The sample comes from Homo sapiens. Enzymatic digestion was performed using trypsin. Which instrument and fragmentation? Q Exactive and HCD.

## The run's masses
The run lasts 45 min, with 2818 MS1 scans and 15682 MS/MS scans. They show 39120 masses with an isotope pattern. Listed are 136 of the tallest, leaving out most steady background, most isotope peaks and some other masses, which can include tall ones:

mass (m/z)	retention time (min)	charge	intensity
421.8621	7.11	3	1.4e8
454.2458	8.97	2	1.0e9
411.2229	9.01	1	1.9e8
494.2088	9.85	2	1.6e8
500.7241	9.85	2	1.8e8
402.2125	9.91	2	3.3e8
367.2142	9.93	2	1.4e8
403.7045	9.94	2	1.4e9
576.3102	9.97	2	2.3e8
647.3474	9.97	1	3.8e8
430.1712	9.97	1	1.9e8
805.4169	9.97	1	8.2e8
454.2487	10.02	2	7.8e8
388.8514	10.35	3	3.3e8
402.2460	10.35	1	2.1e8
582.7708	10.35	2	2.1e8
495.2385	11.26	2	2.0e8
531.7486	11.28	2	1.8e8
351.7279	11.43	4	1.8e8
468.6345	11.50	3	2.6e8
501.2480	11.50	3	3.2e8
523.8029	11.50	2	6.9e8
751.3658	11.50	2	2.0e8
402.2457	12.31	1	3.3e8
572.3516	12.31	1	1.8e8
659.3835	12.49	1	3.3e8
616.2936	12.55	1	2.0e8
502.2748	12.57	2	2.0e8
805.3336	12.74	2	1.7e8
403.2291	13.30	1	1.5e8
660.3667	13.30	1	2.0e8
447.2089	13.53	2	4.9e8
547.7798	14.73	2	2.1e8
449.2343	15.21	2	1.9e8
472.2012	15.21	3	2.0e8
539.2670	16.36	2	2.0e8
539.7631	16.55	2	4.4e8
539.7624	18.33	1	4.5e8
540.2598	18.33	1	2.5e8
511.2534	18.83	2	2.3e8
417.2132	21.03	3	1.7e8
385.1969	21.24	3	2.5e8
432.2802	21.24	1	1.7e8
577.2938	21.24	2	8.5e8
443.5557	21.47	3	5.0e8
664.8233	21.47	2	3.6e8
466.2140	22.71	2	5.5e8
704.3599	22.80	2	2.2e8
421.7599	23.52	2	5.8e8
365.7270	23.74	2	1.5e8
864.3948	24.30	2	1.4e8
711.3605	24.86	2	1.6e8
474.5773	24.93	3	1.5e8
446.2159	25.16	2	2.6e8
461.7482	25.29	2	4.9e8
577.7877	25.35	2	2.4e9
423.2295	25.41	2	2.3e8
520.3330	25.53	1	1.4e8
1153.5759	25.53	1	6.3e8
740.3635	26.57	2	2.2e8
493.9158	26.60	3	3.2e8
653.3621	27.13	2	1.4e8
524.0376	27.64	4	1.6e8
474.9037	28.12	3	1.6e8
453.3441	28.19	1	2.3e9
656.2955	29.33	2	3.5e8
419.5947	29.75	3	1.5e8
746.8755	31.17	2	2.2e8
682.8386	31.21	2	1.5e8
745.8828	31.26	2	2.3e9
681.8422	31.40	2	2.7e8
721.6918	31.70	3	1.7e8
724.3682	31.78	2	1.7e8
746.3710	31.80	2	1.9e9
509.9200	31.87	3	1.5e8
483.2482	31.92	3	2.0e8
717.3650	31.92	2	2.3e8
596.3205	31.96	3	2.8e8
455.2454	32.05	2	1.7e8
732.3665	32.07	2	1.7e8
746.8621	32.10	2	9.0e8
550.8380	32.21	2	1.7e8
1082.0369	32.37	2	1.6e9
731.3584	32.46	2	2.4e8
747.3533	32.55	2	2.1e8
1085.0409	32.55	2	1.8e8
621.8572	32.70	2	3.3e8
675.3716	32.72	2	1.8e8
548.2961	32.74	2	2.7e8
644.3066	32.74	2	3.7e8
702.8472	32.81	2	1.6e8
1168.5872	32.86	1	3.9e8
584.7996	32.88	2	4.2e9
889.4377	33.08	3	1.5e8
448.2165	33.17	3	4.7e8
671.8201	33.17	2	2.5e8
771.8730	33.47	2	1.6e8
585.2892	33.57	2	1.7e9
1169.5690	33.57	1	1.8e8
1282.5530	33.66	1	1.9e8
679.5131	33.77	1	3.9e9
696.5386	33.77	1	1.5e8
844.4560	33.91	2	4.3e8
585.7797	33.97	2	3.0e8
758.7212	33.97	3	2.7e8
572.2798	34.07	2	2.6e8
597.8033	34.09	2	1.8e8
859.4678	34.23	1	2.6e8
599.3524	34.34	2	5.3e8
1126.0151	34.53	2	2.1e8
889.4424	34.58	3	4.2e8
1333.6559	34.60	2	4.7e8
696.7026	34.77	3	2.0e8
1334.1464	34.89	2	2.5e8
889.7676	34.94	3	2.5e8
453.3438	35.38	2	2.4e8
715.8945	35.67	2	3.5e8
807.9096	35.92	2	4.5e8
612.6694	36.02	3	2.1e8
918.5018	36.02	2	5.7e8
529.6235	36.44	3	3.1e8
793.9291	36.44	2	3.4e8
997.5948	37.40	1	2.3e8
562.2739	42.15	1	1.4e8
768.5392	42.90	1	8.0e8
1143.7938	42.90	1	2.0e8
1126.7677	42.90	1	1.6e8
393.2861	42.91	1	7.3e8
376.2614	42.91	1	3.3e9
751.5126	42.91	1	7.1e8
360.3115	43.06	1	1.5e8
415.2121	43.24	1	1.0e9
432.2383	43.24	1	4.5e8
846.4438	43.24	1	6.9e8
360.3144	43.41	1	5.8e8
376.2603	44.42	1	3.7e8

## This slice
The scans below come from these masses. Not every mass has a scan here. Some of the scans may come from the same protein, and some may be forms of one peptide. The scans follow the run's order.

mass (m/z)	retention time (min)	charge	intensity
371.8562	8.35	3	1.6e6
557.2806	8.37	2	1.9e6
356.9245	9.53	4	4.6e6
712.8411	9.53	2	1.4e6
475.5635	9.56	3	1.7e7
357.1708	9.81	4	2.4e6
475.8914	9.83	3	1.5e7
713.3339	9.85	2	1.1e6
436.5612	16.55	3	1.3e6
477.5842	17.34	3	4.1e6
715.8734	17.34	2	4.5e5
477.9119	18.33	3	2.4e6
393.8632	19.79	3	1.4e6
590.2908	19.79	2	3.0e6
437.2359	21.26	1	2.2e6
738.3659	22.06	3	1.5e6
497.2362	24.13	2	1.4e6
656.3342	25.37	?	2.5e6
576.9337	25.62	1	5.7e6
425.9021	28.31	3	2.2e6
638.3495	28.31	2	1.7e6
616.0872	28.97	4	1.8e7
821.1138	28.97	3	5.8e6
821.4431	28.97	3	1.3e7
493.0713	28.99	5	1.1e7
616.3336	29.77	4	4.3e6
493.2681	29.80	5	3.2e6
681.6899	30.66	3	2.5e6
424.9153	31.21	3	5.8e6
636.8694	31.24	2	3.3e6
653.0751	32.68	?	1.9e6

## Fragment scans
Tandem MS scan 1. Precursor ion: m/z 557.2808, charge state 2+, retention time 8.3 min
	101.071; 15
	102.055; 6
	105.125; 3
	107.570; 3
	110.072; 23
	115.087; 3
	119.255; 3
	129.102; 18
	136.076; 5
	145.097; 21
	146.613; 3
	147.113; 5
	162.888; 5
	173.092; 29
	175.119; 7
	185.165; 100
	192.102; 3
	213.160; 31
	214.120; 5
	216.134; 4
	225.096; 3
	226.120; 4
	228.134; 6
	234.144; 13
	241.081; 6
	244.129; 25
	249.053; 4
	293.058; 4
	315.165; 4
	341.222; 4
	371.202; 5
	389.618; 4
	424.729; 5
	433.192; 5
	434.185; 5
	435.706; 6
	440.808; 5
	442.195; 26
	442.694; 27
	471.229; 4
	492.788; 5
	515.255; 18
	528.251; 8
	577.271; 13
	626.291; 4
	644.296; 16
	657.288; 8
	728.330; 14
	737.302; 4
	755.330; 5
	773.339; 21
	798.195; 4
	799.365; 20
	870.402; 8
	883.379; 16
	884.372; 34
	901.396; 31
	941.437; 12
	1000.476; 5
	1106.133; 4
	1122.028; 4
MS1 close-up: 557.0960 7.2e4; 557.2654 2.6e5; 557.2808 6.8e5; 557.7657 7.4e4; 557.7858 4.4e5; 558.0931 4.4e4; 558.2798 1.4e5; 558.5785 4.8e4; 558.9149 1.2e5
Proposed sequence: LVQEQ(deam)GSHSK - 0.99
Peak assignments:
	101.071; 15 "immonium Q"
	102.055; 6 "immonium E"
	105.125; 3 "n/a"
	107.570; 3 "n/a"
	110.072; 23 "immonium H"
	115.087; 3 "n/a"
	119.255; 3 "n/a"
	129.102; 18 "y1-H2O"
	136.076; 5 "n/a"
	145.097; 21 "n/a"
	146.613; 3 "n/a"
	147.113; 5 "y1"
	162.888; 5 "n/a"
	173.092; 29 "n/a"
	175.119; 7 "n/a"
	185.165; 100 "a2"
	192.102; 3 "n/a"
	213.160; 31 "b2"
	214.120; 5 "n/a"
	216.134; 4 "y2-H2O"
	225.096; 3 "internal-SH"
	226.120; 4 "n/a"
	228.134; 6 "internal-VQ"
	234.144; 13 "y2"
	241.081; 6 "n/a"
	244.129; 25 "n/a"
	249.053; 4 "n/a"
	293.058; 4 "n/a"
	315.165; 4 "n/a"
	341.222; 4 "b3"
	371.202; 5 "y3"
	389.618; 4 "n/a"
	424.729; 5 "n/a"
	433.192; 5 "n/a"
	434.185; 5 "n/a"
	435.706; 6 "n/a"
	440.808; 5 "n/a"
	442.195; 26 "y8-H2O²⁺"
	442.694; 27 "y8-NH3²⁺"
	471.229; 4 "n/a"
	492.788; 5 "n/a"
	515.255; 18 "y5"
	528.251; 8 "n/a"
	577.271; 13 "n/a"
	626.291; 4 "y6-H2O"
	644.296; 16 "y6"
	657.288; 8 "n/a"
	728.330; 14 "n/a"
	737.302; 4 "n/a"
	755.330; 5 "y7-H2O"
	773.339; 21 "y7"
	798.195; 4 "n/a"
	799.365; 20 "n/a"
	870.402; 8 "n/a"
	883.379; 16 "y8-H2O"
	884.372; 34 "y8-NH3"
	901.396; 31 "y8"
	941.437; 12 "n/a"
	1000.476; 5 "y9"
	1106.133; 4 "n/a"
	1122.028; 4 "n/a"

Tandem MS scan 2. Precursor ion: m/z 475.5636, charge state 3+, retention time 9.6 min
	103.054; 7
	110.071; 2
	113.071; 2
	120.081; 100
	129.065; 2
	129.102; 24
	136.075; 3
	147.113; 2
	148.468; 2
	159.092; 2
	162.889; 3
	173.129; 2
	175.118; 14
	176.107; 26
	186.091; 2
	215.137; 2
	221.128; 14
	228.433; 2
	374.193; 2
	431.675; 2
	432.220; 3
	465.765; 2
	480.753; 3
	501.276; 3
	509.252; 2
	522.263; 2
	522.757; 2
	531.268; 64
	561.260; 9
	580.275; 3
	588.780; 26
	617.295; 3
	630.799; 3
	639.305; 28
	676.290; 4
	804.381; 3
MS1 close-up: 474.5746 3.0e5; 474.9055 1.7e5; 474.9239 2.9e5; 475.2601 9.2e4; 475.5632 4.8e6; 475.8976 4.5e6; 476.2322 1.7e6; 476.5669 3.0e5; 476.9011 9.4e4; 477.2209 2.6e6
Proposed sequence: FTDTRKDEQER - 0.99
Peak assignments:
	103.054; 7 "n/a"
	110.071; 2 "n/a"
	113.071; 2 "n/a"
	120.081; 100 "immonium F"
	129.065; 2 "n/a"
	129.102; 24 "n/a"
	136.075; 3 "n/a"
	147.113; 2 "n/a"
	148.468; 2 "n/a"
	159.092; 2 "n/a"
	162.889; 3 "n/a"
	173.129; 2 "n/a"
	175.118; 14 "y1"
	176.107; 26 "n/a"
	186.091; 2 "n/a"
	215.137; 2 "n/a"
	221.128; 14 "a2"
	228.433; 2 "n/a"
	374.193; 2 "n/a"
	431.675; 2 "n/a"
	432.220; 3 "y3"
	465.765; 2 "n/a"
	480.753; 3 "n/a"
	501.276; 3 "internal-DTRK"
	509.252; 2 "n/a"
	522.263; 2 "y8-H2O²⁺"
	522.757; 2 "y8-NH3²⁺"
	531.268; 64 "y8²⁺"
	561.260; 9 "y4"
	580.275; 3 "y9-NH3²⁺"
	588.780; 26 "y9²⁺"
	617.295; 3 "n/a"
	630.799; 3 "y10-NH3²⁺"
	639.305; 28 "y10²⁺"
	676.290; 4 "y5"
	804.381; 3 "y6"

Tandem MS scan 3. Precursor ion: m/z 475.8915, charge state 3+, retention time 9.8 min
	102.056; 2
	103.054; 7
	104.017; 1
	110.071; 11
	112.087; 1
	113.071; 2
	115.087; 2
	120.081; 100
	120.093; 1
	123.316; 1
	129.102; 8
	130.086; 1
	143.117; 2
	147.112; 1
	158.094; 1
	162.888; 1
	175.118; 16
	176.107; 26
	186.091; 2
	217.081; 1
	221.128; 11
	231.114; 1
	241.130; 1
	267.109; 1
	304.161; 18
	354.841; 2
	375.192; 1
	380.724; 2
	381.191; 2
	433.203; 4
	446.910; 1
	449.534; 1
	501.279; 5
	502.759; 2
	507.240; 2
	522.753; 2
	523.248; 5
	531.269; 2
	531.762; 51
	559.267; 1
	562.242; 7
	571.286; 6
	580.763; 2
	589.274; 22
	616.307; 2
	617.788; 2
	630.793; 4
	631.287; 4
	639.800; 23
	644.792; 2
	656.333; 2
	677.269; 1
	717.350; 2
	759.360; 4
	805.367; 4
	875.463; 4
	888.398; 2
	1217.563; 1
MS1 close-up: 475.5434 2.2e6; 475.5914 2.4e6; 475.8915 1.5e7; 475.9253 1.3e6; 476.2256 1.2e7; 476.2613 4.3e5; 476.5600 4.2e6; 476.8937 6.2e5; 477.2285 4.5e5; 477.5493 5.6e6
Relative to scan 2, this peptide measures about 0.98 Da heavier. The peaks in common include that scan's y1. Shifted by that mass, divided by the ion's charge: scan 2's y3 to 433.203, y4 to 562.242, y5 to 677.269, y6 to 805.367, y8²⁺ to 531.762.
Proposed sequence: FTDTRKDEQ(deam)ER - 0.99
Peak assignments:
	102.056; 2 "immonium E"
	103.054; 7 "n/a"
	104.017; 1 "n/a"
	110.071; 11 "n/a"
	112.087; 1 "immonium R-NH3"
	113.071; 2 "n/a"
	115.087; 2 "n/a"
	120.081; 100 "immonium F"
	120.093; 1 "n/a"
	123.316; 1 "n/a"
	129.102; 8 "n/a"
	130.086; 1 "n/a"
	143.117; 2 "n/a"
	147.112; 1 "n/a"
	158.094; 1 "y1-NH3"
	162.888; 1 "n/a"
	175.118; 16 "y1"
	176.107; 26 "n/a"
	186.091; 2 "n/a"
	217.081; 1 "internal-TD"
	221.128; 11 "a2"
	231.114; 1 "b2-H2O"
	241.130; 1 "n/a"
	267.109; 1 "n/a"
	304.161; 18 "y2"
	354.841; 2 "y8³⁺"
	375.192; 1 "n/a"
	380.724; 2 "n/a"
	381.191; 2 "n/a"
	433.203; 4 "y3"
	446.910; 1 "n/a"
	449.534; 1 "n/a"
	501.279; 5 "internal-DTRK"
	502.759; 2 "n/a"
	507.240; 2 "n/a"
	522.753; 2 "y8-H2O²⁺"
	523.248; 5 "y8-NH3²⁺"
	531.269; 2 "n/a"
	531.762; 51 "y8²⁺"
	559.267; 1 "n/a"
	562.242; 7 "y4"
	571.286; 6 "n/a"
	580.763; 2 "y9-NH3²⁺"
	589.274; 22 "y9²⁺"
	616.307; 2 "n/a"
	617.788; 2 "n/a"
	630.793; 4 "y10-H2O²⁺"
	631.287; 4 "y10-NH3²⁺"
	639.800; 23 "y10²⁺"
	644.792; 2 "n/a"
	656.333; 2 "n/a"
	677.269; 1 "y5"
	717.350; 2 "n/a"
	759.360; 4 "n/a"
	805.367; 4 "y6"
	875.463; 4 "n/a"
	888.398; 2 "n/a"
	1217.563; 1 "n/a"

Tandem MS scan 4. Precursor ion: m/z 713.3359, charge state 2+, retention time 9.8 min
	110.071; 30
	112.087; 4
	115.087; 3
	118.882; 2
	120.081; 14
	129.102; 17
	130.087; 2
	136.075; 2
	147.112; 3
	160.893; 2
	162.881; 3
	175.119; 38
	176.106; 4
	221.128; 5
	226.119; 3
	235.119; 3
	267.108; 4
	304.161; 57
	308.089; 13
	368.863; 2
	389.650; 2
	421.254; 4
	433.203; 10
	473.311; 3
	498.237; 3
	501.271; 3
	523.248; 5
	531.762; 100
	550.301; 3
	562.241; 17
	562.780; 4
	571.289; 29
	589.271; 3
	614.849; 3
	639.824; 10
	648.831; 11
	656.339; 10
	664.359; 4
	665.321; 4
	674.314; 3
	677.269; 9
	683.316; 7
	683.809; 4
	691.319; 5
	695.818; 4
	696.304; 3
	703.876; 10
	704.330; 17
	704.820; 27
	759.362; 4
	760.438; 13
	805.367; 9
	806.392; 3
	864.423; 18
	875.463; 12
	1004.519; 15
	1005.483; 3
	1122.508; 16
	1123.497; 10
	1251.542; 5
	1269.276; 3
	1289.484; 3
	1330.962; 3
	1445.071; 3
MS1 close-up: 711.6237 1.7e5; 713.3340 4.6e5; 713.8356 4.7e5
Same neutral mass as scan 3, in a different charge state and at about the same time. The peaks in common include scan 3's y1, y2, y3, y4, y5, y6, y8²⁺ and y9²⁺.
Proposed sequence: FTDTRKDEQ(deam)ER - 0.99
Peak assignments:
	110.071; 30 "n/a"
	112.087; 4 "immonium R-NH3"
	115.087; 3 "n/a"
	118.882; 2 "n/a"
	120.081; 14 "immonium F"
	129.102; 17 "n/a"
	130.087; 2 "n/a"
	136.075; 2 "n/a"
	147.112; 3 "n/a"
	160.893; 2 "n/a"
	162.881; 3 "n/a"
	175.119; 38 "y1"
	176.106; 4 "n/a"
	221.128; 5 "a2"
	226.119; 3 "n/a"
	235.119; 3 "n/a"
	267.108; 4 "n/a"
	304.161; 57 "y2"
	308.089; 13 "n/a"
	368.863; 2 "n/a"
	389.650; 2 "n/a"
	421.254; 4 "n/a"
	433.203; 10 "y3"
	473.311; 3 "n/a"
	498.237; 3 "n/a"
	501.271; 3 "n/a"
	523.248; 5 "y8-NH3²⁺"
	531.762; 100 "y8²⁺"
	550.301; 3 "n/a"
	562.241; 17 "y4"
	562.780; 4 "n/a"
	571.289; 29 "n/a"
	589.271; 3 "y9²⁺"
	614.849; 3 "n/a"
	639.824; 10 "n/a"
	648.831; 11 "n/a"
	656.339; 10 "n/a"
	664.359; 4 "n/a"
	665.321; 4 "n/a"
	674.314; 3 "n/a"
	677.269; 9 "y5"
	683.316; 7 "n/a"
	683.809; 4 "n/a"
	691.319; 5 "n/a"
	695.818; 4 "n/a"
	696.304; 3 "n/a"
	703.876; 10 "n/a"
	704.330; 17 "p-H2O²⁺"
	704.820; 27 "p-NH3²⁺"
	759.362; 4 "n/a"
	760.438; 13 "n/a"
	805.367; 9 "y6"
	806.392; 3 "n/a"
	864.423; 18 "b7"
	875.463; 12 "n/a"
	1004.519; 15 "n/a"
	1005.483; 3 "n/a"
	1122.508; 16 "b9"
	1123.497; 10 "n/a"
	1251.542; 5 "b10"
	1269.276; 3 "n/a"
	1289.484; 3 "n/a"
	1330.962; 3 "n/a"
	1445.071; 3 "n/a"

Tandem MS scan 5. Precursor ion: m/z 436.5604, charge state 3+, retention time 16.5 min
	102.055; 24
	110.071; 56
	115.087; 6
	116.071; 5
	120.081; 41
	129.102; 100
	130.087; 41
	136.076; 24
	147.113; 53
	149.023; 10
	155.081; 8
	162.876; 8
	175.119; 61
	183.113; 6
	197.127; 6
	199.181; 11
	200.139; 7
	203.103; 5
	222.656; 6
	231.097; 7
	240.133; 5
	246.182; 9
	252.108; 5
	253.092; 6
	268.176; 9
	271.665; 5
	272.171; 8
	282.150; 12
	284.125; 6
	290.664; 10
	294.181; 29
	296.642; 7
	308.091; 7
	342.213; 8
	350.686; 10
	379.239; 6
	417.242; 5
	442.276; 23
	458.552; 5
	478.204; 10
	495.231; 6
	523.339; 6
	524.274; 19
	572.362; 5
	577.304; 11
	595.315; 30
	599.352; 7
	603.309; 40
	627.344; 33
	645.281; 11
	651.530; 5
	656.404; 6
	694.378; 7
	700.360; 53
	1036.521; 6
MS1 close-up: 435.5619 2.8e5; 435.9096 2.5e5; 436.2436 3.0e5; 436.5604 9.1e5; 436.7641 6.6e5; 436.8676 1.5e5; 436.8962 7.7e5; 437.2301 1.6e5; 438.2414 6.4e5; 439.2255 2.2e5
Proposed sequence: KDHNIPGELER - 0.80; other - 0.20
Peak assignments:
	102.055; 24 "immonium E"
	110.071; 56 "immonium H"
	115.087; 6 "n/a"
	116.071; 5 "n/a"
	120.081; 41 "n/a"
	129.102; 100 "n/a"
	130.087; 41 "n/a"
	136.076; 24 "n/a"
	147.113; 53 "n/a"
	149.023; 10 "n/a"
	155.081; 8 "n/a"
	162.876; 8 "n/a"
	175.119; 61 "y1"
	183.113; 6 "n/a"
	197.127; 6 "n/a"
	199.181; 11 "n/a"
	200.139; 7 "n/a"
	203.103; 5 "n/a"
	222.656; 6 "n/a"
	231.097; 7 "n/a"
	240.133; 5 "n/a"
	246.182; 9 "n/a"
	252.108; 5 "n/a"
	253.092; 6 "n/a"
	268.176; 9 "n/a"
	271.665; 5 "n/a"
	272.171; 8 "n/a"
	282.150; 12 "n/a"
	284.125; 6 "internal-PGE"
	290.664; 10 "n/a"
	294.181; 29 "n/a"
	296.642; 7 "n/a"
	308.091; 7 "n/a"
	342.213; 8 "n/a"
	350.686; 10 "y6²⁺"
	379.239; 6 "n/a"
	417.242; 5 "y3"
	442.276; 23 "n/a"
	458.552; 5 "n/a"
	478.204; 10 "b4-NH3"
	495.231; 6 "b4"
	523.339; 6 "n/a"
	524.274; 19 "n/a"
	572.362; 5 "n/a"
	577.304; 11 "n/a"
	595.315; 30 "n/a"
	599.352; 7 "n/a"
	603.309; 40 "y5"
	627.344; 33 "n/a"
	645.281; 11 "n/a"
	651.530; 5 "n/a"
	656.404; 6 "n/a"
	694.378; 7 "n/a"
	700.360; 53 "y6"
	1036.521; 6 "n/a"

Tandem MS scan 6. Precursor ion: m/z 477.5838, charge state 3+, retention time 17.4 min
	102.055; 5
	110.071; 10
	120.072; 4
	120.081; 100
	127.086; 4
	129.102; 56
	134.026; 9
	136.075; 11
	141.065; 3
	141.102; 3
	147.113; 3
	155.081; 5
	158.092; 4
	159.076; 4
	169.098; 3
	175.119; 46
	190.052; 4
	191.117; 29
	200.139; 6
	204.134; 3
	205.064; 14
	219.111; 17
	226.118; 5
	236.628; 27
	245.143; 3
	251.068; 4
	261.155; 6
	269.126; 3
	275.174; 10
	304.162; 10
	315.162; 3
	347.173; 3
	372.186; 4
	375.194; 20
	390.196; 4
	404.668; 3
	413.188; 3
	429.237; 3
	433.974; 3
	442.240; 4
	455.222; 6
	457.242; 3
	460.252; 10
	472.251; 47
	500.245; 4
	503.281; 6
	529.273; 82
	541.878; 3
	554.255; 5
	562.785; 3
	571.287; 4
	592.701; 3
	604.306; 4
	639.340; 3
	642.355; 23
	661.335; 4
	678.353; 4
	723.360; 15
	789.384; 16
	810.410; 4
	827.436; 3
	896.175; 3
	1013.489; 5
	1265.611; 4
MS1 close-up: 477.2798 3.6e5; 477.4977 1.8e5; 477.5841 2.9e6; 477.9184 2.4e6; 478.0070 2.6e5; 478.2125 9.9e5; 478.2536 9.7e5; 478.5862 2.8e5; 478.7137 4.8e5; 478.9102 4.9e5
Proposed sequence: FAAKGEGQLGPAER - 0.99
Peak assignments:
	102.055; 5 "immonium E"
	110.071; 10 "n/a"
	120.072; 4 "n/a"
	120.081; 100 "immonium F"
	127.086; 4 "internal-GP-CO"
	129.102; 56 "n/a"
	134.026; 9 "n/a"
	136.075; 11 "n/a"
	141.065; 3 "n/a"
	141.102; 3 "internal-PA-CO"
	147.113; 3 "n/a"
	155.081; 5 "internal-GP"
	158.092; 4 "y1-NH3"
	159.076; 4 "n/a"
	169.098; 3 "internal-PA"
	175.119; 46 "y1"
	190.052; 4 "n/a"
	191.117; 29 "a2"
	200.139; 6 "internal-AK"
	204.134; 3 "n/a"
	205.064; 14 "n/a"
	219.111; 17 "b2"
	226.118; 5 "internal-GPA"
	236.628; 27 "y4²⁺"
	245.143; 3 "n/a"
	251.068; 4 "n/a"
	261.155; 6 "n/a"
	269.126; 3 "n/a"
	275.174; 10 "n/a"
	304.162; 10 "y2"
	315.162; 3 "n/a"
	347.173; 3 "n/a"
	372.186; 4 "internal-KGEG"
	375.194; 20 "y3"
	390.196; 4 "n/a"
	404.668; 3 "n/a"
	413.188; 3 "n/a"
	429.237; 3 "n/a"
	433.974; 3 "n/a"
	442.240; 4 "n/a"
	455.222; 6 "y4-NH3"
	457.242; 3 "n/a"
	460.252; 10 "n/a"
	472.251; 47 "y4"
	500.245; 4 "n/a"
	503.281; 6 "n/a"
	529.273; 82 "y5"
	541.878; 3 "n/a"
	554.255; 5 "n/a"
	562.785; 3 "y11-NH3²⁺"
	571.287; 4 "n/a"
	592.701; 3 "n/a"
	604.306; 4 "b6"
	639.340; 3 "n/a"
	642.355; 23 "y6"
	661.335; 4 "b7"
	678.353; 4 "n/a"
	723.360; 15 "n/a"
	789.384; 16 "b8"
	810.410; 4 "y8-NH3"
	827.436; 3 "y8"
	896.175; 3 "n/a"
	1013.489; 5 "y10"
	1265.611; 4 "n/a"

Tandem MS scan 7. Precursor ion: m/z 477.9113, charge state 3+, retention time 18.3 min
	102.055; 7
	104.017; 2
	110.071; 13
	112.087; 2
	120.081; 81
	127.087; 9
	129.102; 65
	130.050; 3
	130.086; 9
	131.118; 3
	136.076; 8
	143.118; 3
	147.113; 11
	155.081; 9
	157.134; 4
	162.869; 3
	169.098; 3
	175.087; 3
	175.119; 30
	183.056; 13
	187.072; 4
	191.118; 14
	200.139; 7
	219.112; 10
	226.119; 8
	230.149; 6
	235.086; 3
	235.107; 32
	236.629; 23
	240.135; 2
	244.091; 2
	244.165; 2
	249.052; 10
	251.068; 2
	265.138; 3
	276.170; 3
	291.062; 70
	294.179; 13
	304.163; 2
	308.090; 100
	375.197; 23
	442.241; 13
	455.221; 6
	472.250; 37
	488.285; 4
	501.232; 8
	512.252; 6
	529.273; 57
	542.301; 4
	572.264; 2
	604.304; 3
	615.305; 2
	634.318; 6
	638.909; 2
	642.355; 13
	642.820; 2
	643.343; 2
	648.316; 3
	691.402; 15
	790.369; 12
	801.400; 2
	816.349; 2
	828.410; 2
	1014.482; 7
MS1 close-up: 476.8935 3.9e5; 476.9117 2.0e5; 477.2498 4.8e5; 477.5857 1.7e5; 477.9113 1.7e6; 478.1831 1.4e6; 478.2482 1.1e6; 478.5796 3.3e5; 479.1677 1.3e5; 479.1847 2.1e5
Against scan 6, the neutral mass is about 0.98 Da heavier. Shared peaks include that scan's b6, y1, y2, y3, y4, y4²⁺, y5 and y6. Shifted by that mass: scan 6's b8 to 790.369, y8 to 828.410, y10 to 1014.482.
Proposed sequence: FAAKGEGQ(deam)LGPAER - 0.98
Peak assignments:
	102.055; 7 "immonium E"
	104.017; 2 "n/a"
	110.071; 13 "n/a"
	112.087; 2 "immonium R-NH3"
	120.081; 81 "immonium F"
	127.087; 9 "internal-GP-CO"
	129.102; 65 "n/a"
	130.050; 3 "n/a"
	130.086; 9 "n/a"
	131.118; 3 "n/a"
	136.076; 8 "n/a"
	143.118; 3 "n/a"
	147.113; 11 "n/a"
	155.081; 9 "internal-GP"
	157.134; 4 "n/a"
	162.869; 3 "n/a"
	169.098; 3 "internal-PA"
	175.087; 3 "n/a"
	175.119; 30 "y1"
	183.056; 13 "n/a"
	187.072; 4 "internal-GE"
	191.118; 14 "a2"
	200.139; 7 "internal-AK"
	219.112; 10 "b2"
	226.119; 8 "internal-GPA"
	230.149; 6 "n/a"
	235.086; 3 "n/a"
	235.107; 32 "n/a"
	236.629; 23 "y4²⁺"
	240.135; 2 "n/a"
	244.091; 2 "internal-GEG"
	244.165; 2 "n/a"
	249.052; 10 "n/a"
	251.068; 2 "n/a"
	265.138; 3 "y5²⁺"
	276.170; 3 "n/a"
	291.062; 70 "n/a"
	294.179; 13 "n/a"
	304.163; 2 "y2"
	308.090; 100 "n/a"
	375.197; 23 "y3"
	442.241; 13 "n/a"
	455.221; 6 "y4-NH3"
	472.250; 37 "y4"
	488.285; 4 "n/a"
	501.232; 8 "n/a"
	512.252; 6 "y5-NH3"
	529.273; 57 "y5"
	542.301; 4 "n/a"
	572.264; 2 "n/a"
	604.304; 3 "b6"
	615.305; 2 "n/a"
	634.318; 6 "y13-NH3²⁺"
	638.909; 2 "n/a"
	642.355; 13 "y6"
	642.820; 2 "y13²⁺"
	643.343; 2 "n/a"
	648.316; 3 "n/a"
	691.402; 15 "n/a"
	790.369; 12 "b8"
	801.400; 2 "n/a"
	816.349; 2 "n/a"
	828.410; 2 "y8"
	1014.482; 7 "y10"

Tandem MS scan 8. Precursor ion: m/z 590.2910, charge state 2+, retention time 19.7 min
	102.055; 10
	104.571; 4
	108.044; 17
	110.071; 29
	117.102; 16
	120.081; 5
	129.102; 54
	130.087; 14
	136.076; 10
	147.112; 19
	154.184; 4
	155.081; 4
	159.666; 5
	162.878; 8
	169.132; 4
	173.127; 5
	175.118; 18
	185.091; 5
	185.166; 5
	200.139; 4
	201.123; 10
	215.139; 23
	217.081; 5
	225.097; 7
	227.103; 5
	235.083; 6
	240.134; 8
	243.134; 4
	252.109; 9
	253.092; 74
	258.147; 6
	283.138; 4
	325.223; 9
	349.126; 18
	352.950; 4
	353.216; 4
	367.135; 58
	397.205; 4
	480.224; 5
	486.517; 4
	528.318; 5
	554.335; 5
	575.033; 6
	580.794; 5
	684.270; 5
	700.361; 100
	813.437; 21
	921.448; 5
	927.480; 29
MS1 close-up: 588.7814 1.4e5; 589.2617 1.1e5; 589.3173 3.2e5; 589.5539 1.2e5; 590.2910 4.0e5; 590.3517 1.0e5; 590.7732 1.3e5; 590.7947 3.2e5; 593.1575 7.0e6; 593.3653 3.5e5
Proposed sequence: DHNIPGELER - 0.90
Peak assignments:
	102.055; 10 "immonium E"
	104.571; 4 "n/a"
	108.044; 17 "n/a"
	110.071; 29 "immonium H"
	117.102; 16 "n/a"
	120.081; 5 "n/a"
	129.102; 54 "n/a"
	130.087; 14 "n/a"
	136.076; 10 "n/a"
	147.112; 19 "n/a"
	154.184; 4 "n/a"
	155.081; 4 "internal-PG"
	159.666; 5 "n/a"
	162.878; 8 "n/a"
	169.132; 4 "n/a"
	173.127; 5 "n/a"
	175.118; 18 "y1"
	185.091; 5 "n/a"
	185.166; 5 "n/a"
	200.139; 4 "n/a"
	201.123; 10 "n/a"
	215.139; 23 "internal-EL-CO"
	217.081; 5 "n/a"
	225.097; 7 "a2"
	227.103; 5 "n/a"
	235.083; 6 "b2-H2O"
	240.134; 8 "n/a"
	243.134; 4 "internal-EL"
	252.109; 9 "internal-HN"
	253.092; 74 "b2"
	258.147; 6 "n/a"
	283.138; 4 "n/a"
	325.223; 9 "n/a"
	349.126; 18 "b3-H2O"
	352.950; 4 "n/a"
	353.216; 4 "n/a"
	367.135; 58 "b3"
	397.205; 4 "internal-IPGE"
	480.224; 5 "b4"
	486.517; 4 "n/a"
	528.318; 5 "n/a"
	554.335; 5 "n/a"
	575.033; 6 "n/a"
	580.794; 5 "n/a"
	684.270; 5 "n/a"
	700.361; 100 "y6"
	813.437; 21 "y7"
	921.448; 5 "n/a"
	927.480; 29 "y8"

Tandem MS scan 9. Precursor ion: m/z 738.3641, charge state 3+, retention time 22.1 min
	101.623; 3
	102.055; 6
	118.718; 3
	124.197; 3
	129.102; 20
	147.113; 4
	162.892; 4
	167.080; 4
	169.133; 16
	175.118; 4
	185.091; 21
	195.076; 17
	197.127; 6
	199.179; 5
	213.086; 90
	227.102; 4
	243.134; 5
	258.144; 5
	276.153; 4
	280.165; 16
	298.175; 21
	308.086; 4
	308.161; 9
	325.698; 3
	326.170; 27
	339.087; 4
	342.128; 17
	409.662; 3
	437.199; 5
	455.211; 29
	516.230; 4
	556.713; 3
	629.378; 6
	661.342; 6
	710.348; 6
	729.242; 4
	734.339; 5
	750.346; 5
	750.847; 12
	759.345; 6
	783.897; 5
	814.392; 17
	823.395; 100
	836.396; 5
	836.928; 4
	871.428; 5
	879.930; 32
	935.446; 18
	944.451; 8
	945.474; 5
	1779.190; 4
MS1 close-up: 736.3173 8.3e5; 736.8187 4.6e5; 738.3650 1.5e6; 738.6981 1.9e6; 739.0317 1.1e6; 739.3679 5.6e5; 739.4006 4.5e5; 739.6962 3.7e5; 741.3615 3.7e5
Proposed sequence: unassigned

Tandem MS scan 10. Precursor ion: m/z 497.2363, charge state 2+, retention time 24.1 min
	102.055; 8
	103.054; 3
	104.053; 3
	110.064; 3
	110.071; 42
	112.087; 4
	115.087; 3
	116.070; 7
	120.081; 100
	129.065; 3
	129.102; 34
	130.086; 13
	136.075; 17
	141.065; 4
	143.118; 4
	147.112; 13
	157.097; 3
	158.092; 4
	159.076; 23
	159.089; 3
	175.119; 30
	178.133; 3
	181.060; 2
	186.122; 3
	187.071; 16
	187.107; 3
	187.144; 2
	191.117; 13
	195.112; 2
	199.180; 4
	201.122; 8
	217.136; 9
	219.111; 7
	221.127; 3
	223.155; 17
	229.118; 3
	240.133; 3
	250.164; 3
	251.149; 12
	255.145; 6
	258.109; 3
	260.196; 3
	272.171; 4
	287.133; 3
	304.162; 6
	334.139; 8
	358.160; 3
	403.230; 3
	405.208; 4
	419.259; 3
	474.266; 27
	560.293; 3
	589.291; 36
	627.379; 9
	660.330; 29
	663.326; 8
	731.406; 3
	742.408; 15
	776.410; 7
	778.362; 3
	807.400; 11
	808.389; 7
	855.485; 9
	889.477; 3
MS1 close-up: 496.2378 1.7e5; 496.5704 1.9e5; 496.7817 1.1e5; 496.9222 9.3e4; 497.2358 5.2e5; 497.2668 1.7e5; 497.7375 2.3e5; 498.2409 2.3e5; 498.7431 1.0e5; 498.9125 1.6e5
Proposed sequence: DAFADAVQ(deam)R - 0.99
Peak assignments:
	102.055; 8 "n/a"
	103.054; 3 "n/a"
	104.053; 3 "n/a"
	110.064; 3 "n/a"
	110.071; 42 "n/a"
	112.087; 4 "immonium R-NH3"
	115.087; 3 "n/a"
	116.070; 7 "n/a"
	120.081; 100 "immonium F"
	129.065; 3 "n/a"
	129.102; 34 "n/a"
	130.086; 13 "n/a"
	136.075; 17 "n/a"
	141.065; 4 "n/a"
	143.118; 4 "n/a"
	147.112; 13 "n/a"
	157.097; 3 "n/a"
	158.092; 4 "y1-NH3"
	159.076; 23 "a2"
	159.089; 3 "n/a"
	175.119; 30 "y1"
	178.133; 3 "n/a"
	181.060; 2 "n/a"
	186.122; 3 "n/a"
	187.071; 16 "b2"
	187.107; 3 "n/a"
	187.144; 2 "n/a"
	191.117; 13 "internal-AF-CO"
	195.112; 2 "n/a"
	199.180; 4 "n/a"
	201.122; 8 "internal-VQ(deam)-CO"
	217.136; 9 "n/a"
	219.111; 7 "internal-AF"
	221.127; 3 "n/a"
	223.155; 17 "n/a"
	229.118; 3 "internal-VQ(deam)"
	240.133; 3 "n/a"
	250.164; 3 "n/a"
	251.149; 12 "n/a"
	255.145; 6 "n/a"
	258.109; 3 "internal-ADA"
	260.196; 3 "n/a"
	272.171; 4 "n/a"
	287.133; 3 "y2-NH3"
	304.162; 6 "y2"
	334.139; 8 "b3"
	358.160; 3 "n/a"
	403.230; 3 "y3"
	405.208; 4 "n/a"
	419.259; 3 "n/a"
	474.266; 27 "y4"
	560.293; 3 "n/a"
	589.291; 36 "y5"
	627.379; 9 "n/a"
	660.330; 29 "y6"
	663.326; 8 "n/a"
	731.406; 3 "n/a"
	742.408; 15 "n/a"
	776.410; 7 "n/a"
	778.362; 3 "n/a"
	807.400; 11 "y7"
	808.389; 7 "n/a"
	855.485; 9 "n/a"
	889.477; 3 "n/a"

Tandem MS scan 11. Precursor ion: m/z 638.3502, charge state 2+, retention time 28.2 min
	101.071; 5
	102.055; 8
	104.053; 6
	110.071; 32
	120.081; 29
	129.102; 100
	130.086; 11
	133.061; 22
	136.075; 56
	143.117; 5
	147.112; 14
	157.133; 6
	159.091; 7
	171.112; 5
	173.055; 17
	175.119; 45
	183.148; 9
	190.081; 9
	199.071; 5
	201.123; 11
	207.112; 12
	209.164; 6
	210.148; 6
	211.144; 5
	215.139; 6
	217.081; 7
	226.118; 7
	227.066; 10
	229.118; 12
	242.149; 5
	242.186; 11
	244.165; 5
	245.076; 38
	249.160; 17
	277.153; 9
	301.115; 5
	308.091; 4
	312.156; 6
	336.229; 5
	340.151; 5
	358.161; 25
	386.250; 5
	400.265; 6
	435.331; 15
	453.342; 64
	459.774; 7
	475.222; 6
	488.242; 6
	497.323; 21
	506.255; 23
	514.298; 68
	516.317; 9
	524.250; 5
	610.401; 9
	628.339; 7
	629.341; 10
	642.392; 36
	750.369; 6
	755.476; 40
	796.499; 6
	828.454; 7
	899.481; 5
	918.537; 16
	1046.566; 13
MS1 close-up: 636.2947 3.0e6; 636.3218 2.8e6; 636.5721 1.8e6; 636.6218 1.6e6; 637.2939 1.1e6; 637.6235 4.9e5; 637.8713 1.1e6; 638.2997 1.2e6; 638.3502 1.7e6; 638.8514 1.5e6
Proposed sequence: EDLYLKPIQ(deam)R - 0.95
Peak assignments:
	101.071; 5 "n/a"
	102.055; 8 "a1"
	104.053; 6 "n/a"
	110.071; 32 "n/a"
	120.081; 29 "n/a"
	129.102; 100 "n/a"
	130.086; 11 "n/a"
	133.061; 22 "n/a"
	136.075; 56 "immonium Y"
	143.117; 5 "n/a"
	147.112; 14 "n/a"
	157.133; 6 "n/a"
	159.091; 7 "n/a"
	171.112; 5 "n/a"
	173.055; 17 "n/a"
	175.119; 45 "y1"
	183.148; 9 "n/a"
	190.081; 9 "n/a"
	199.071; 5 "n/a"
	201.123; 11 "n/a"
	207.112; 12 "n/a"
	209.164; 6 "n/a"
	210.148; 6 "n/a"
	211.144; 5 "n/a"
	215.139; 6 "n/a"
	217.081; 7 "a2"
	226.118; 7 "n/a"
	227.066; 10 "b2-H2O"
	229.118; 12 "n/a"
	242.149; 5 "n/a"
	242.186; 11 "n/a"
	244.165; 5 "n/a"
	245.076; 38 "b2"
	249.160; 17 "n/a"
	277.153; 9 "n/a"
	301.115; 5 "n/a"
	308.091; 4 "n/a"
	312.156; 6 "n/a"
	336.229; 5 "n/a"
	340.151; 5 "b3-H2O"
	358.161; 25 "b3"
	386.250; 5 "n/a"
	400.265; 6 "n/a"
	435.331; 15 "n/a"
	453.342; 64 "n/a"
	459.774; 7 "y7²⁺"
	475.222; 6 "n/a"
	488.242; 6 "n/a"
	497.323; 21 "n/a"
	506.255; 23 "n/a"
	514.298; 68 "y4"
	516.317; 9 "y8²⁺"
	524.250; 5 "n/a"
	610.401; 9 "n/a"
	628.339; 7 "n/a"
	629.341; 10 "p-H2O²⁺"
	642.392; 36 "y5"
	750.369; 6 "n/a"
	755.476; 40 "y6"
	796.499; 6 "n/a"
	828.454; 7 "n/a"
	899.481; 5 "n/a"
	918.537; 16 "y7"
	1046.566; 13 "n/a"

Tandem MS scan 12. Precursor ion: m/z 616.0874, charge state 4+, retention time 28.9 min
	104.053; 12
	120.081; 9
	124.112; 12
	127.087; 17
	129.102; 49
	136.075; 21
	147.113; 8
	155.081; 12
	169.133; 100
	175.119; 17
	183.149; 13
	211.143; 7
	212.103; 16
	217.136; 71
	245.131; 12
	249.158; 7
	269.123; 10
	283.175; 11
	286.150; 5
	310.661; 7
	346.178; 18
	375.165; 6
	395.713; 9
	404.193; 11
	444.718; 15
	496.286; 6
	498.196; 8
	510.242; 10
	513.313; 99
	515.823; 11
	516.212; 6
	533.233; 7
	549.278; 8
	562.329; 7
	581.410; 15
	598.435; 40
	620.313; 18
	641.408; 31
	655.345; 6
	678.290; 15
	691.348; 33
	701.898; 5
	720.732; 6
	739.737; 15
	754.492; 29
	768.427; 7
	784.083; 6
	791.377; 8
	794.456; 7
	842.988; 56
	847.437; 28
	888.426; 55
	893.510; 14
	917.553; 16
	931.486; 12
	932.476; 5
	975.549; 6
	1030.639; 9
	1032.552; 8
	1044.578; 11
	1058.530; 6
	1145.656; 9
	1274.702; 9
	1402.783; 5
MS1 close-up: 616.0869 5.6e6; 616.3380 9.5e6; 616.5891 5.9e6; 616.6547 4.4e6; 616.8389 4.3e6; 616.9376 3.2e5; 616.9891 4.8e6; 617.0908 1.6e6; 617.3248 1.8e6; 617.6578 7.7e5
Proposed sequence: IMGPNYTPGKKEDLYLKPIQR - 0.99
Peak assignments:
	104.053; 12 "immonium M"
	120.081; 9 "n/a"
	124.112; 12 "n/a"
	127.087; 17 "internal-GP-CO"
	129.102; 49 "n/a"
	136.075; 21 "immonium Y"
	147.113; 8 "n/a"
	155.081; 12 "internal-GP"
	169.133; 100 "n/a"
	175.119; 17 "y1"
	183.149; 13 "internal-PI-CO"
	211.143; 7 "internal-PI"
	212.103; 16 "internal-PN"
	217.136; 71 "a2"
	245.131; 12 "b2"
	249.158; 7 "n/a"
	269.123; 10 "internal-GPN"
	283.175; 11 "internal-PGK"
	286.150; 5 "y2-NH3"
	310.661; 7 "n/a"
	346.178; 18 "n/a"
	375.165; 6 "internal-PNY"
	395.713; 9 "n/a"
	404.193; 11 "n/a"
	444.718; 15 "n/a"
	496.286; 6 "y4-NH3"
	498.196; 8 "n/a"
	510.242; 10 "n/a"
	513.313; 99 "y4"
	515.823; 11 "y8²⁺"
	516.212; 6 "n/a"
	533.233; 7 "n/a"
	549.278; 8 "n/a"
	562.329; 7 "y14³⁺"
	581.410; 15 "n/a"
	598.435; 40 "n/a"
	620.313; 18 "n/a"
	641.408; 31 "y5"
	655.345; 6 "n/a"
	678.290; 15 "n/a"
	691.348; 33 "n/a"
	701.898; 5 "y11²⁺"
	720.732; 6 "y18³⁺"
	739.737; 15 "y19³⁺"
	754.492; 29 "y6"
	768.427; 7 "n/a"
	784.083; 6 "n/a"
	791.377; 8 "n/a"
	794.456; 7 "y13²⁺"
	842.988; 56 "y14²⁺"
	847.437; 28 "n/a"
	888.426; 55 "n/a"
	893.510; 14 "y15²⁺"
	917.553; 16 "y7"
	931.486; 12 "n/a"
	932.476; 5 "n/a"
	975.549; 6 "n/a"
	1030.639; 9 "y8"
	1032.552; 8 "n/a"
	1044.578; 11 "n/a"
	1058.530; 6 "n/a"
	1145.656; 9 "y9"
	1274.702; 9 "y10"
	1402.783; 5 "n/a"
Probable second peptide in the scan: HVSPAGAAVGIPLSEDEAK (3+), giving 147.113 y1, 549.278 b6, 620.313 b7, 678.290 y6, 691.348 b8, 791.377 y7, 847.437 b10, 888.426 y8, 1058.530 y10

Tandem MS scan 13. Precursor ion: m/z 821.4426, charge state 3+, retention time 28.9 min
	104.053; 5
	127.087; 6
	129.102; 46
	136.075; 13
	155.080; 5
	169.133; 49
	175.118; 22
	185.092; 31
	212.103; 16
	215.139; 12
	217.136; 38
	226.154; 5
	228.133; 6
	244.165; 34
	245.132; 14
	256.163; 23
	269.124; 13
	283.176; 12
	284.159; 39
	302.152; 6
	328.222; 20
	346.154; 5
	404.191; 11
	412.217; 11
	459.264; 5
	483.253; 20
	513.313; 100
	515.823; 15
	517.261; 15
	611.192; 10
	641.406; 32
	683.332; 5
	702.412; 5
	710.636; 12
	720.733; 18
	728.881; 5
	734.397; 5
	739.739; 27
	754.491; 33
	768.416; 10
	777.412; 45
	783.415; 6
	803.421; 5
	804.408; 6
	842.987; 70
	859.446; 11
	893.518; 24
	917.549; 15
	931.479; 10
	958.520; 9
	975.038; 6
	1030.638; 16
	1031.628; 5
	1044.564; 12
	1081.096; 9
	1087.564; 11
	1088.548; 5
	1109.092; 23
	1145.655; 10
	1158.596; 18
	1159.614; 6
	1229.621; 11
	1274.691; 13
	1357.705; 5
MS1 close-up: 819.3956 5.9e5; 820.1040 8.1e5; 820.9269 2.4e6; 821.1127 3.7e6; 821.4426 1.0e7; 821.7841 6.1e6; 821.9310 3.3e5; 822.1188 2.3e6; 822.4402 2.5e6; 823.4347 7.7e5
Against scan 12, the neutral mass is about 0.99 Da heavier. Shared peaks include that scan's y6, y7, y8, y8²⁺, y9, y10, y14²⁺ and y15²⁺.
Proposed sequence: IMGPN(deam)YTPGKKEDLYLKPIQR - 0.55; IMGPNYTPGKKEDLYLKPIQR via the M+1 peak - 0.45
Peak assignments (best match):
	104.053; 5 "immonium M"
	127.087; 6 "n/a"
	129.102; 46 "n/a"
	136.075; 13 "immonium Y"
	155.080; 5 "n/a"
	169.133; 49 "n/a"
	175.118; 22 "y1"
	185.092; 31 "n/a"
	212.103; 16 "n/a"
	215.139; 12 "n/a"
	217.136; 38 "a2"
	226.154; 5 "n/a"
	228.133; 6 "n/a"
	244.165; 34 "n/a"
	245.132; 14 "b2"
	256.163; 23 "n/a"
	269.124; 13 "n/a"
	283.176; 12 "internal-PGK"
	284.159; 39 "n/a"
	302.152; 6 "b3"
	328.222; 20 "n/a"
	346.154; 5 "n/a"
	404.191; 11 "n/a"
	412.217; 11 "n/a"
	459.264; 5 "n/a"
	483.253; 20 "n/a"
	513.313; 100 "y4"
	515.823; 15 "y8²⁺"
	517.261; 15 "n/a"
	611.192; 10 "n/a"
	641.406; 32 "y5"
	683.332; 5 "n/a"
	702.412; 5 "n/a"
	710.636; 12 "n/a"
	720.733; 18 "n/a"
	728.881; 5 "n/a"
	734.397; 5 "n/a"
	739.739; 27 "n/a"
	754.491; 33 "y6"
	768.416; 10 "n/a"
	777.412; 45 "n/a"
	783.415; 6 "n/a"
	803.421; 5 "n/a"
	804.408; 6 "n/a"
	842.987; 70 "y14²⁺"
	859.446; 11 "n/a"
	893.518; 24 "y15²⁺"
	917.549; 15 "y7"
	931.479; 10 "n/a"
	958.520; 9 "n/a"
	975.038; 6 "y16²⁺"
	1030.638; 16 "y8"
	1031.628; 5 "n/a"
	1044.564; 12 "n/a"
	1081.096; 9 "y18²⁺"
	1087.564; 11 "n/a"
	1088.548; 5 "n/a"
	1109.092; 23 "n/a"
	1145.655; 10 "y9"
	1158.596; 18 "n/a"
	1159.614; 6 "n/a"
	1229.621; 11 "n/a"
	1274.691; 13 "y10"
	1357.705; 5 "n/a"

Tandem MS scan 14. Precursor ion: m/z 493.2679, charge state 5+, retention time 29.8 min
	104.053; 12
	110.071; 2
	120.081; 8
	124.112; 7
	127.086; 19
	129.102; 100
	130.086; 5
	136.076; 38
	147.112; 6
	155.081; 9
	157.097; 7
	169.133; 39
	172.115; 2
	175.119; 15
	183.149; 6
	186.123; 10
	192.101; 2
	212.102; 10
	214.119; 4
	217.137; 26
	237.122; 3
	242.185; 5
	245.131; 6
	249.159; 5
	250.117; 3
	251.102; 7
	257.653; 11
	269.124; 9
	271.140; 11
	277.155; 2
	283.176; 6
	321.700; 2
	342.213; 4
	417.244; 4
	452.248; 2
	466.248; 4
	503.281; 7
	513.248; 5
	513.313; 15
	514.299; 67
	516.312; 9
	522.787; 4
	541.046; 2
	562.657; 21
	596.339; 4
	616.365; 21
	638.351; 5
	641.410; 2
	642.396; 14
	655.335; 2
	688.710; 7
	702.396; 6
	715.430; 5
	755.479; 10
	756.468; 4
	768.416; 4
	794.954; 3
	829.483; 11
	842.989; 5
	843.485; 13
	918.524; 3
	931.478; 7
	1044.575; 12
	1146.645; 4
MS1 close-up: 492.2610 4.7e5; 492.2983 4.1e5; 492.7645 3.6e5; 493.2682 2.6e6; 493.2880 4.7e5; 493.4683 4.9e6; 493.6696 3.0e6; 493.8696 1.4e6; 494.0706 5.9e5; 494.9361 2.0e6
Against scan 12, this peptide measures about 0.98 Da heavier. The peaks in common include scan 12's b2 and y1. Moved by the same mass, divided by the ion's charge: scan 12's y4 to 514.299, y5 to 642.396, y6 to 755.479, y8²⁺ to 516.312, y9 to 1146.645.
Proposed sequence: IMGPNYTPGKKEDLYLKPIQ(deam)R - 0.98
Peak assignments:
	104.053; 12 "immonium M"
	110.071; 2 "n/a"
	120.081; 8 "n/a"
	124.112; 7 "n/a"
	127.086; 19 "internal-GP-CO"
	129.102; 100 "n/a"
	130.086; 5 "n/a"
	136.076; 38 "immonium Y"
	147.112; 6 "n/a"
	155.081; 9 "internal-GP"
	157.097; 7 "n/a"
	169.133; 39 "n/a"
	172.115; 2 "n/a"
	175.119; 15 "y1"
	183.149; 6 "n/a"
	186.123; 10 "internal-GK"
	192.101; 2 "n/a"
	212.102; 10 "internal-PN"
	214.119; 4 "n/a"
	217.137; 26 "a2"
	237.122; 3 "n/a"
	242.185; 5 "internal-LK"
	245.131; 6 "b2"
	249.159; 5 "internal-LY-CO"
	250.117; 3 "n/a"
	251.102; 7 "n/a"
	257.653; 11 "y4²⁺"
	269.124; 9 "internal-GPN"
	271.140; 11 "n/a"
	277.155; 2 "internal-LY"
	283.176; 6 "internal-PGK"
	321.700; 2 "y5²⁺"
	342.213; 4 "n/a"
	417.244; 4 "y3"
	452.248; 2 "n/a"
	466.248; 4 "n/a"
	503.281; 7 "n/a"
	513.248; 5 "b5"
	513.313; 15 "n/a"
	514.299; 67 "y4"
	516.312; 9 "y8²⁺"
	522.787; 4 "n/a"
	541.046; 2 "n/a"
	562.657; 21 "y14³⁺"
	596.339; 4 "y15³⁺"
	616.365; 21 "n/a"
	638.351; 5 "y10²⁺"
	641.410; 2 "n/a"
	642.396; 14 "y5"
	655.335; 2 "n/a"
	688.710; 7 "y17³⁺"
	702.396; 6 "y11²⁺"
	715.430; 5 "n/a"
	755.479; 10 "y6"
	756.468; 4 "n/a"
	768.416; 4 "n/a"
	794.954; 3 "y13²⁺"
	829.483; 11 "n/a"
	842.989; 5 "n/a"
	843.485; 13 "y14²⁺"
	918.524; 3 "n/a"
	931.478; 7 "n/a"
	1044.575; 12 "n/a"
	1146.645; 4 "y9"

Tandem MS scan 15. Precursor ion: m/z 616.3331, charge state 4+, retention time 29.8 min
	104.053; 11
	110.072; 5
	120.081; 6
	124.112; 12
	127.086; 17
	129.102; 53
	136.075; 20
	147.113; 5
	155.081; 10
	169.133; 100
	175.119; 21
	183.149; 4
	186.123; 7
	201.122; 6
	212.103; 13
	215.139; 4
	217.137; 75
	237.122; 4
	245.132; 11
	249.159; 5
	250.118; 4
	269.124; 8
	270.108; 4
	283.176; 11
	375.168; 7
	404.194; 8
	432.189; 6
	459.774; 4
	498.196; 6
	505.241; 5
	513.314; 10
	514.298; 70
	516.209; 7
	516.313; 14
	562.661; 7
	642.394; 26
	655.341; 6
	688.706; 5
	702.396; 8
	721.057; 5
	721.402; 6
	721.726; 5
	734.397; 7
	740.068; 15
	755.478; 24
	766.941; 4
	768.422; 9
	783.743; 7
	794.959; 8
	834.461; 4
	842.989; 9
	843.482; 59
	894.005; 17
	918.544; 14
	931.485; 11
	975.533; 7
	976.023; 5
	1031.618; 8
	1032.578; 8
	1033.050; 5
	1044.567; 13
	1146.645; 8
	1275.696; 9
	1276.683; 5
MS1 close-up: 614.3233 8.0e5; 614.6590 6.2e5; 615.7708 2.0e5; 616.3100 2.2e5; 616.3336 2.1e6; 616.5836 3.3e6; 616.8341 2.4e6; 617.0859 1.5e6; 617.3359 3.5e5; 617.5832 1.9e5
The same neutral mass as scan 14, in a different charge state and at about the same time. Shared peaks include scan 14's y6, y8²⁺, y9, y11²⁺, y13²⁺, y14²⁺, y14³⁺ and y17³⁺.
Proposed sequence: IMGPNYTPGKKEDLYLKPIQ(deam)R - 0.95
Peak assignments:
	104.053; 11 "immonium M"
	110.072; 5 "n/a"
	120.081; 6 "n/a"
	124.112; 12 "n/a"
	127.086; 17 "internal-GP-CO"
	129.102; 53 "n/a"
	136.075; 20 "immonium Y"
	147.113; 5 "n/a"
	155.081; 10 "internal-GP"
	169.133; 100 "n/a"
	175.119; 21 "y1"
	183.149; 4 "n/a"
	186.123; 7 "internal-GK"
	201.122; 6 "n/a"
	212.103; 13 "internal-PN"
	215.139; 4 "n/a"
	217.137; 75 "a2"
	237.122; 4 "n/a"
	245.132; 11 "b2"
	249.159; 5 "n/a"
	250.118; 4 "n/a"
	269.124; 8 "internal-GPN"
	270.108; 4 "n/a"
	283.176; 11 "internal-PGK"
	375.168; 7 "internal-PNY"
	404.194; 8 "n/a"
	432.189; 6 "internal-GPNY"
	459.774; 4 "y7²⁺"
	498.196; 6 "n/a"
	505.241; 5 "n/a"
	513.314; 10 "n/a"
	514.298; 70 "y4"
	516.209; 7 "n/a"
	516.313; 14 "y8²⁺"
	562.661; 7 "y14³⁺"
	642.394; 26 "y5"
	655.341; 6 "internal-PGKKED"
	688.706; 5 "y17³⁺"
	702.396; 8 "y11²⁺"
	721.057; 5 "y18³⁺"
	721.402; 6 "n/a"
	721.726; 5 "n/a"
	734.397; 7 "n/a"
	740.068; 15 "y19³⁺"
	755.478; 24 "y6"
	766.941; 4 "n/a"
	768.422; 9 "n/a"
	783.743; 7 "y20³⁺"
	794.959; 8 "y13²⁺"
	834.461; 4 "n/a"
	842.989; 9 "n/a"
	843.482; 59 "y14²⁺"
	894.005; 17 "y15²⁺"
	918.544; 14 "y7"
	931.485; 11 "n/a"
	975.533; 7 "y16²⁺"
	976.023; 5 "n/a"
	1031.618; 8 "y8"
	1032.578; 8 "n/a"
	1033.050; 5 "n/a"
	1044.567; 13 "n/a"
	1146.645; 8 "y9"
	1275.696; 9 "y10"
	1276.683; 5 "n/a"

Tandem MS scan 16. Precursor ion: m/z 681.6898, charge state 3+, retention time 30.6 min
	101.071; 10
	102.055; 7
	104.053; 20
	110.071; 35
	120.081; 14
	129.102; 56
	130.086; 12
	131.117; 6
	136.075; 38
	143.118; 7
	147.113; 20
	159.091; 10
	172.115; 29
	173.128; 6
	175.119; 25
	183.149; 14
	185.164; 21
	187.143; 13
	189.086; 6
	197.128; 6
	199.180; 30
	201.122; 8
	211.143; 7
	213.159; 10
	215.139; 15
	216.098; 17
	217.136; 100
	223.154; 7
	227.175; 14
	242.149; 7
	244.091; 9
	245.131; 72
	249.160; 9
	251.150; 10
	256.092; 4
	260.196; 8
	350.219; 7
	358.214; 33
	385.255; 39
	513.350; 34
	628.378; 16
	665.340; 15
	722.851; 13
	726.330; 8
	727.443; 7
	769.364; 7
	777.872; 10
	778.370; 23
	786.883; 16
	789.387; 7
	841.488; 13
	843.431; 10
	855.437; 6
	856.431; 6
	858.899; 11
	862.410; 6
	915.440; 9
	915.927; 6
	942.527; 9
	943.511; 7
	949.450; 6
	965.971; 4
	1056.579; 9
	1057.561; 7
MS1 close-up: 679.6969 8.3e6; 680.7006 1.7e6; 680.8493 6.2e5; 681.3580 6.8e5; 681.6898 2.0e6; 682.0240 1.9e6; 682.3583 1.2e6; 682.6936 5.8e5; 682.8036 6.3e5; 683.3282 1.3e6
Proposed sequence: MILIQDGSQ(deam)NTNVDKPLR - 0.60; MILIQDGSQN(deam)TNVDKPLR - 0.30
Peak assignments (best match):
	101.071; 10 "immonium Q"
	102.055; 7 "n/a"
	104.053; 20 "immonium M"
	110.071; 35 "n/a"
	120.081; 14 "n/a"
	129.102; 56 "n/a"
	130.086; 12 "n/a"
	131.117; 6 "n/a"
	136.075; 38 "n/a"
	143.118; 7 "n/a"
	147.113; 20 "n/a"
	159.091; 10 "n/a"
	172.115; 29 "n/a"
	173.128; 6 "n/a"
	175.119; 25 "y1"
	183.149; 14 "internal-PL-CO"
	185.164; 21 "n/a"
	187.143; 13 "n/a"
	189.086; 6 "n/a"
	197.128; 6 "n/a"
	199.180; 30 "internal-IL-CO"
	201.122; 8 "n/a"
	211.143; 7 "internal-PL"
	213.159; 10 "n/a"
	215.139; 15 "n/a"
	216.098; 17 "internal-NT"
	217.136; 100 "a2"
	223.154; 7 "n/a"
	227.175; 14 "internal-IL"
	242.149; 7 "internal-IQ"
	244.091; 9 "internal-QD"
	245.131; 72 "b2"
	249.160; 9 "n/a"
	251.150; 10 "n/a"
	256.092; 4 "n/a"
	260.196; 8 "n/a"
	350.219; 7 "n/a"
	358.214; 33 "b3"
	385.255; 39 "y3"
	513.350; 34 "y4"
	628.378; 16 "y5"
	665.340; 15 "y12²⁺"
	722.851; 13 "y13²⁺"
	726.330; 8 "n/a"
	727.443; 7 "y6"
	769.364; 7 "n/a"
	777.872; 10 "y14-H2O²⁺"
	778.370; 23 "y14-NH3²⁺"
	786.883; 16 "y14²⁺"
	789.387; 7 "n/a"
	841.488; 13 "y7"
	843.431; 10 "y15²⁺"
	855.437; 6 "n/a"
	856.431; 6 "n/a"
	858.899; 11 "n/a"
	862.410; 6 "n/a"
	915.440; 9 "n/a"
	915.927; 6 "n/a"
	942.527; 9 "y8"
	943.511; 7 "n/a"
	949.450; 6 "n/a"
	965.971; 4 "n/a"
	1056.579; 9 "y9"
	1057.561; 7 "n/a"

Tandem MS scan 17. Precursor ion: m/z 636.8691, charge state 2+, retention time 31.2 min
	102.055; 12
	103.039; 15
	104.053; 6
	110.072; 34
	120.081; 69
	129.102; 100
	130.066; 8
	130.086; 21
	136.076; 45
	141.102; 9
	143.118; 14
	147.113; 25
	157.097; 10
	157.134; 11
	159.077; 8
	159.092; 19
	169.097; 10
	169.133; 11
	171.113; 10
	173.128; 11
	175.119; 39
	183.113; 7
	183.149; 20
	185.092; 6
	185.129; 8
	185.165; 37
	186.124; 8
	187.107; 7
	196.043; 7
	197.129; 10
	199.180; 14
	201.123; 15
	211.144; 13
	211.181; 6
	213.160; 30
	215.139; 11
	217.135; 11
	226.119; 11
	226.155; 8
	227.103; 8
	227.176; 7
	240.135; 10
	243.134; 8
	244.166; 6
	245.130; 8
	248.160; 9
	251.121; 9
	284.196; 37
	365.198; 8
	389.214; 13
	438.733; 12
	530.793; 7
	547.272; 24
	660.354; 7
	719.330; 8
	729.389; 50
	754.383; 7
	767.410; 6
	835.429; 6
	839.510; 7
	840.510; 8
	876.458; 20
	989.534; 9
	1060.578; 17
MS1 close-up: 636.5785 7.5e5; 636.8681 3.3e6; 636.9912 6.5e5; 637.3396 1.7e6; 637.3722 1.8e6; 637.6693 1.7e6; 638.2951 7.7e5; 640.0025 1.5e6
Proposed sequence: IVALFPKDVDR - 0.99
Peak assignments:
	102.055; 12 "n/a"
	103.039; 15 "n/a"
	104.053; 6 "n/a"
	110.072; 34 "n/a"
	120.081; 69 "immonium F"
	129.102; 100 "n/a"
	130.066; 8 "n/a"
	130.086; 21 "n/a"
	136.076; 45 "n/a"
	141.102; 9 "n/a"
	143.118; 14 "n/a"
	147.113; 25 "n/a"
	157.097; 10 "n/a"
	157.134; 11 "n/a"
	159.077; 8 "n/a"
	159.092; 19 "n/a"
	169.097; 10 "n/a"
	169.133; 11 "n/a"
	171.113; 10 "n/a"
	173.128; 11 "n/a"
	175.119; 39 "y1"
	183.113; 7 "n/a"
	183.149; 20 "n/a"
	185.092; 6 "n/a"
	185.129; 8 "n/a"
	185.165; 37 "a2"
	186.124; 8 "n/a"
	187.107; 7 "n/a"
	196.043; 7 "n/a"
	197.129; 10 "n/a"
	199.180; 14 "n/a"
	201.123; 15 "n/a"
	211.144; 13 "n/a"
	211.181; 6 "n/a"
	213.160; 30 "b2"
	215.139; 11 "n/a"
	217.135; 11 "n/a"
	226.119; 11 "n/a"
	226.155; 8 "n/a"
	227.103; 8 "n/a"
	227.176; 7 "n/a"
	240.135; 10 "n/a"
	243.134; 8 "n/a"
	244.166; 6 "n/a"
	245.130; 8 "n/a"
	248.160; 9 "n/a"
	251.121; 9 "n/a"
	284.196; 37 "b3"
	365.198; 8 "y6²⁺"
	389.214; 13 "y3"
	438.733; 12 "y7²⁺"
	530.793; 7 "y9²⁺"
	547.272; 24 "n/a"
	660.354; 7 "n/a"
	719.330; 8 "n/a"
	729.389; 50 "y6"
	754.383; 7 "n/a"
	767.410; 6 "n/a"
	835.429; 6 "n/a"
	839.510; 7 "n/a"
	840.510; 8 "n/a"
	876.458; 20 "y7"
	989.534; 9 "y8"
	1060.578; 17 "y9"

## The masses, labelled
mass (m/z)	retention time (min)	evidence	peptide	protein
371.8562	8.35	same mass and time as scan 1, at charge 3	LVQEQ(deam)GSHSK	MYH10
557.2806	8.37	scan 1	LVQEQ(deam)GSHSK	MYH10
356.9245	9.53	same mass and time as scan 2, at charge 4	FTDTRKDEQER	EEF2
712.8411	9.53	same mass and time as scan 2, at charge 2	FTDTRKDEQER	EEF2
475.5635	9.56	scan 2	FTDTRKDEQER	EEF2
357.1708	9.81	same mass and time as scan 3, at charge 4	FTDTRKDEQ(deam)ER	EEF2
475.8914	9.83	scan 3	FTDTRKDEQ(deam)ER	EEF2
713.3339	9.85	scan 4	FTDTRKDEQ(deam)ER	EEF2
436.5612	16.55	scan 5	KDHNIPGELER (uncertain)	MYH10, if the peptide is right
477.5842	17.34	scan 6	FAAKGEGQLGPAER	EEF2
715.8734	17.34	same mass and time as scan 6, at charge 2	FAAKGEGQLGPAER	EEF2
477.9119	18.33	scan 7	FAAKGEGQ(deam)LGPAER	EEF2
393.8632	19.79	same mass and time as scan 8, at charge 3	DHNIPGELER	MYH10
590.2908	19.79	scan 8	DHNIPGELER	MYH10
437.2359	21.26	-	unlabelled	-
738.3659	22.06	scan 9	unlabelled	-
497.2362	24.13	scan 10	DAFADAVQ(deam)R	KHSRP
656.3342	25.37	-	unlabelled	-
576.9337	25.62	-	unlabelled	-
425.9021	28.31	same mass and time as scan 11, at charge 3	EDLYLKPIQ(deam)R	EEF2
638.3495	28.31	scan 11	EDLYLKPIQ(deam)R	EEF2
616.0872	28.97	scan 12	IMGPNYTPGKKEDLYLKPIQR	EEF2
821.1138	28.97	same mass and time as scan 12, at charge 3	IMGPNYTPGKKEDLYLKPIQR	EEF2
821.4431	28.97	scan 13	IMGPN(deam)YTPGKKEDLYLKPIQR (uncertain)	EEF2
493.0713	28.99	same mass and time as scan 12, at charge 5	IMGPNYTPGKKEDLYLKPIQR	EEF2
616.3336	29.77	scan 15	IMGPNYTPGKKEDLYLKPIQ(deam)R	EEF2
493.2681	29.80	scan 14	IMGPNYTPGKKEDLYLKPIQ(deam)R	EEF2
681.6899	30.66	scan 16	MILIQDGSQ(deam)NTNVDKPLR (site uncertain)	KHSRP
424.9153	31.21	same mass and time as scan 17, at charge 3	IVALFPKDVDR	PYGL
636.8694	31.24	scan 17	IVALFPKDVDR	PYGL
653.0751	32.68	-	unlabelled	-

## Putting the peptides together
- Scans 1 and 8: 2 peptides of Myosin-10 (MYH10, P35580). These scans cover residues 207-216 and 553-562 of its 1976 residues. Scan 5 may belong here too.
- Scans 2, 3, 4, 6, 7, 11, 12, 13, 14 and 15: 4 peptides of Elongation factor 2 (EEF2, P13639). These scans cover residues 56-66, 236-249 and 429-449 of its 858 residues.
- Scans 10 and 16: 2 peptides of Far upstream element-binding protein 2 (KHSRP, Q92945). These scans cover residues 72-80 and 267-284 of its 711 residues.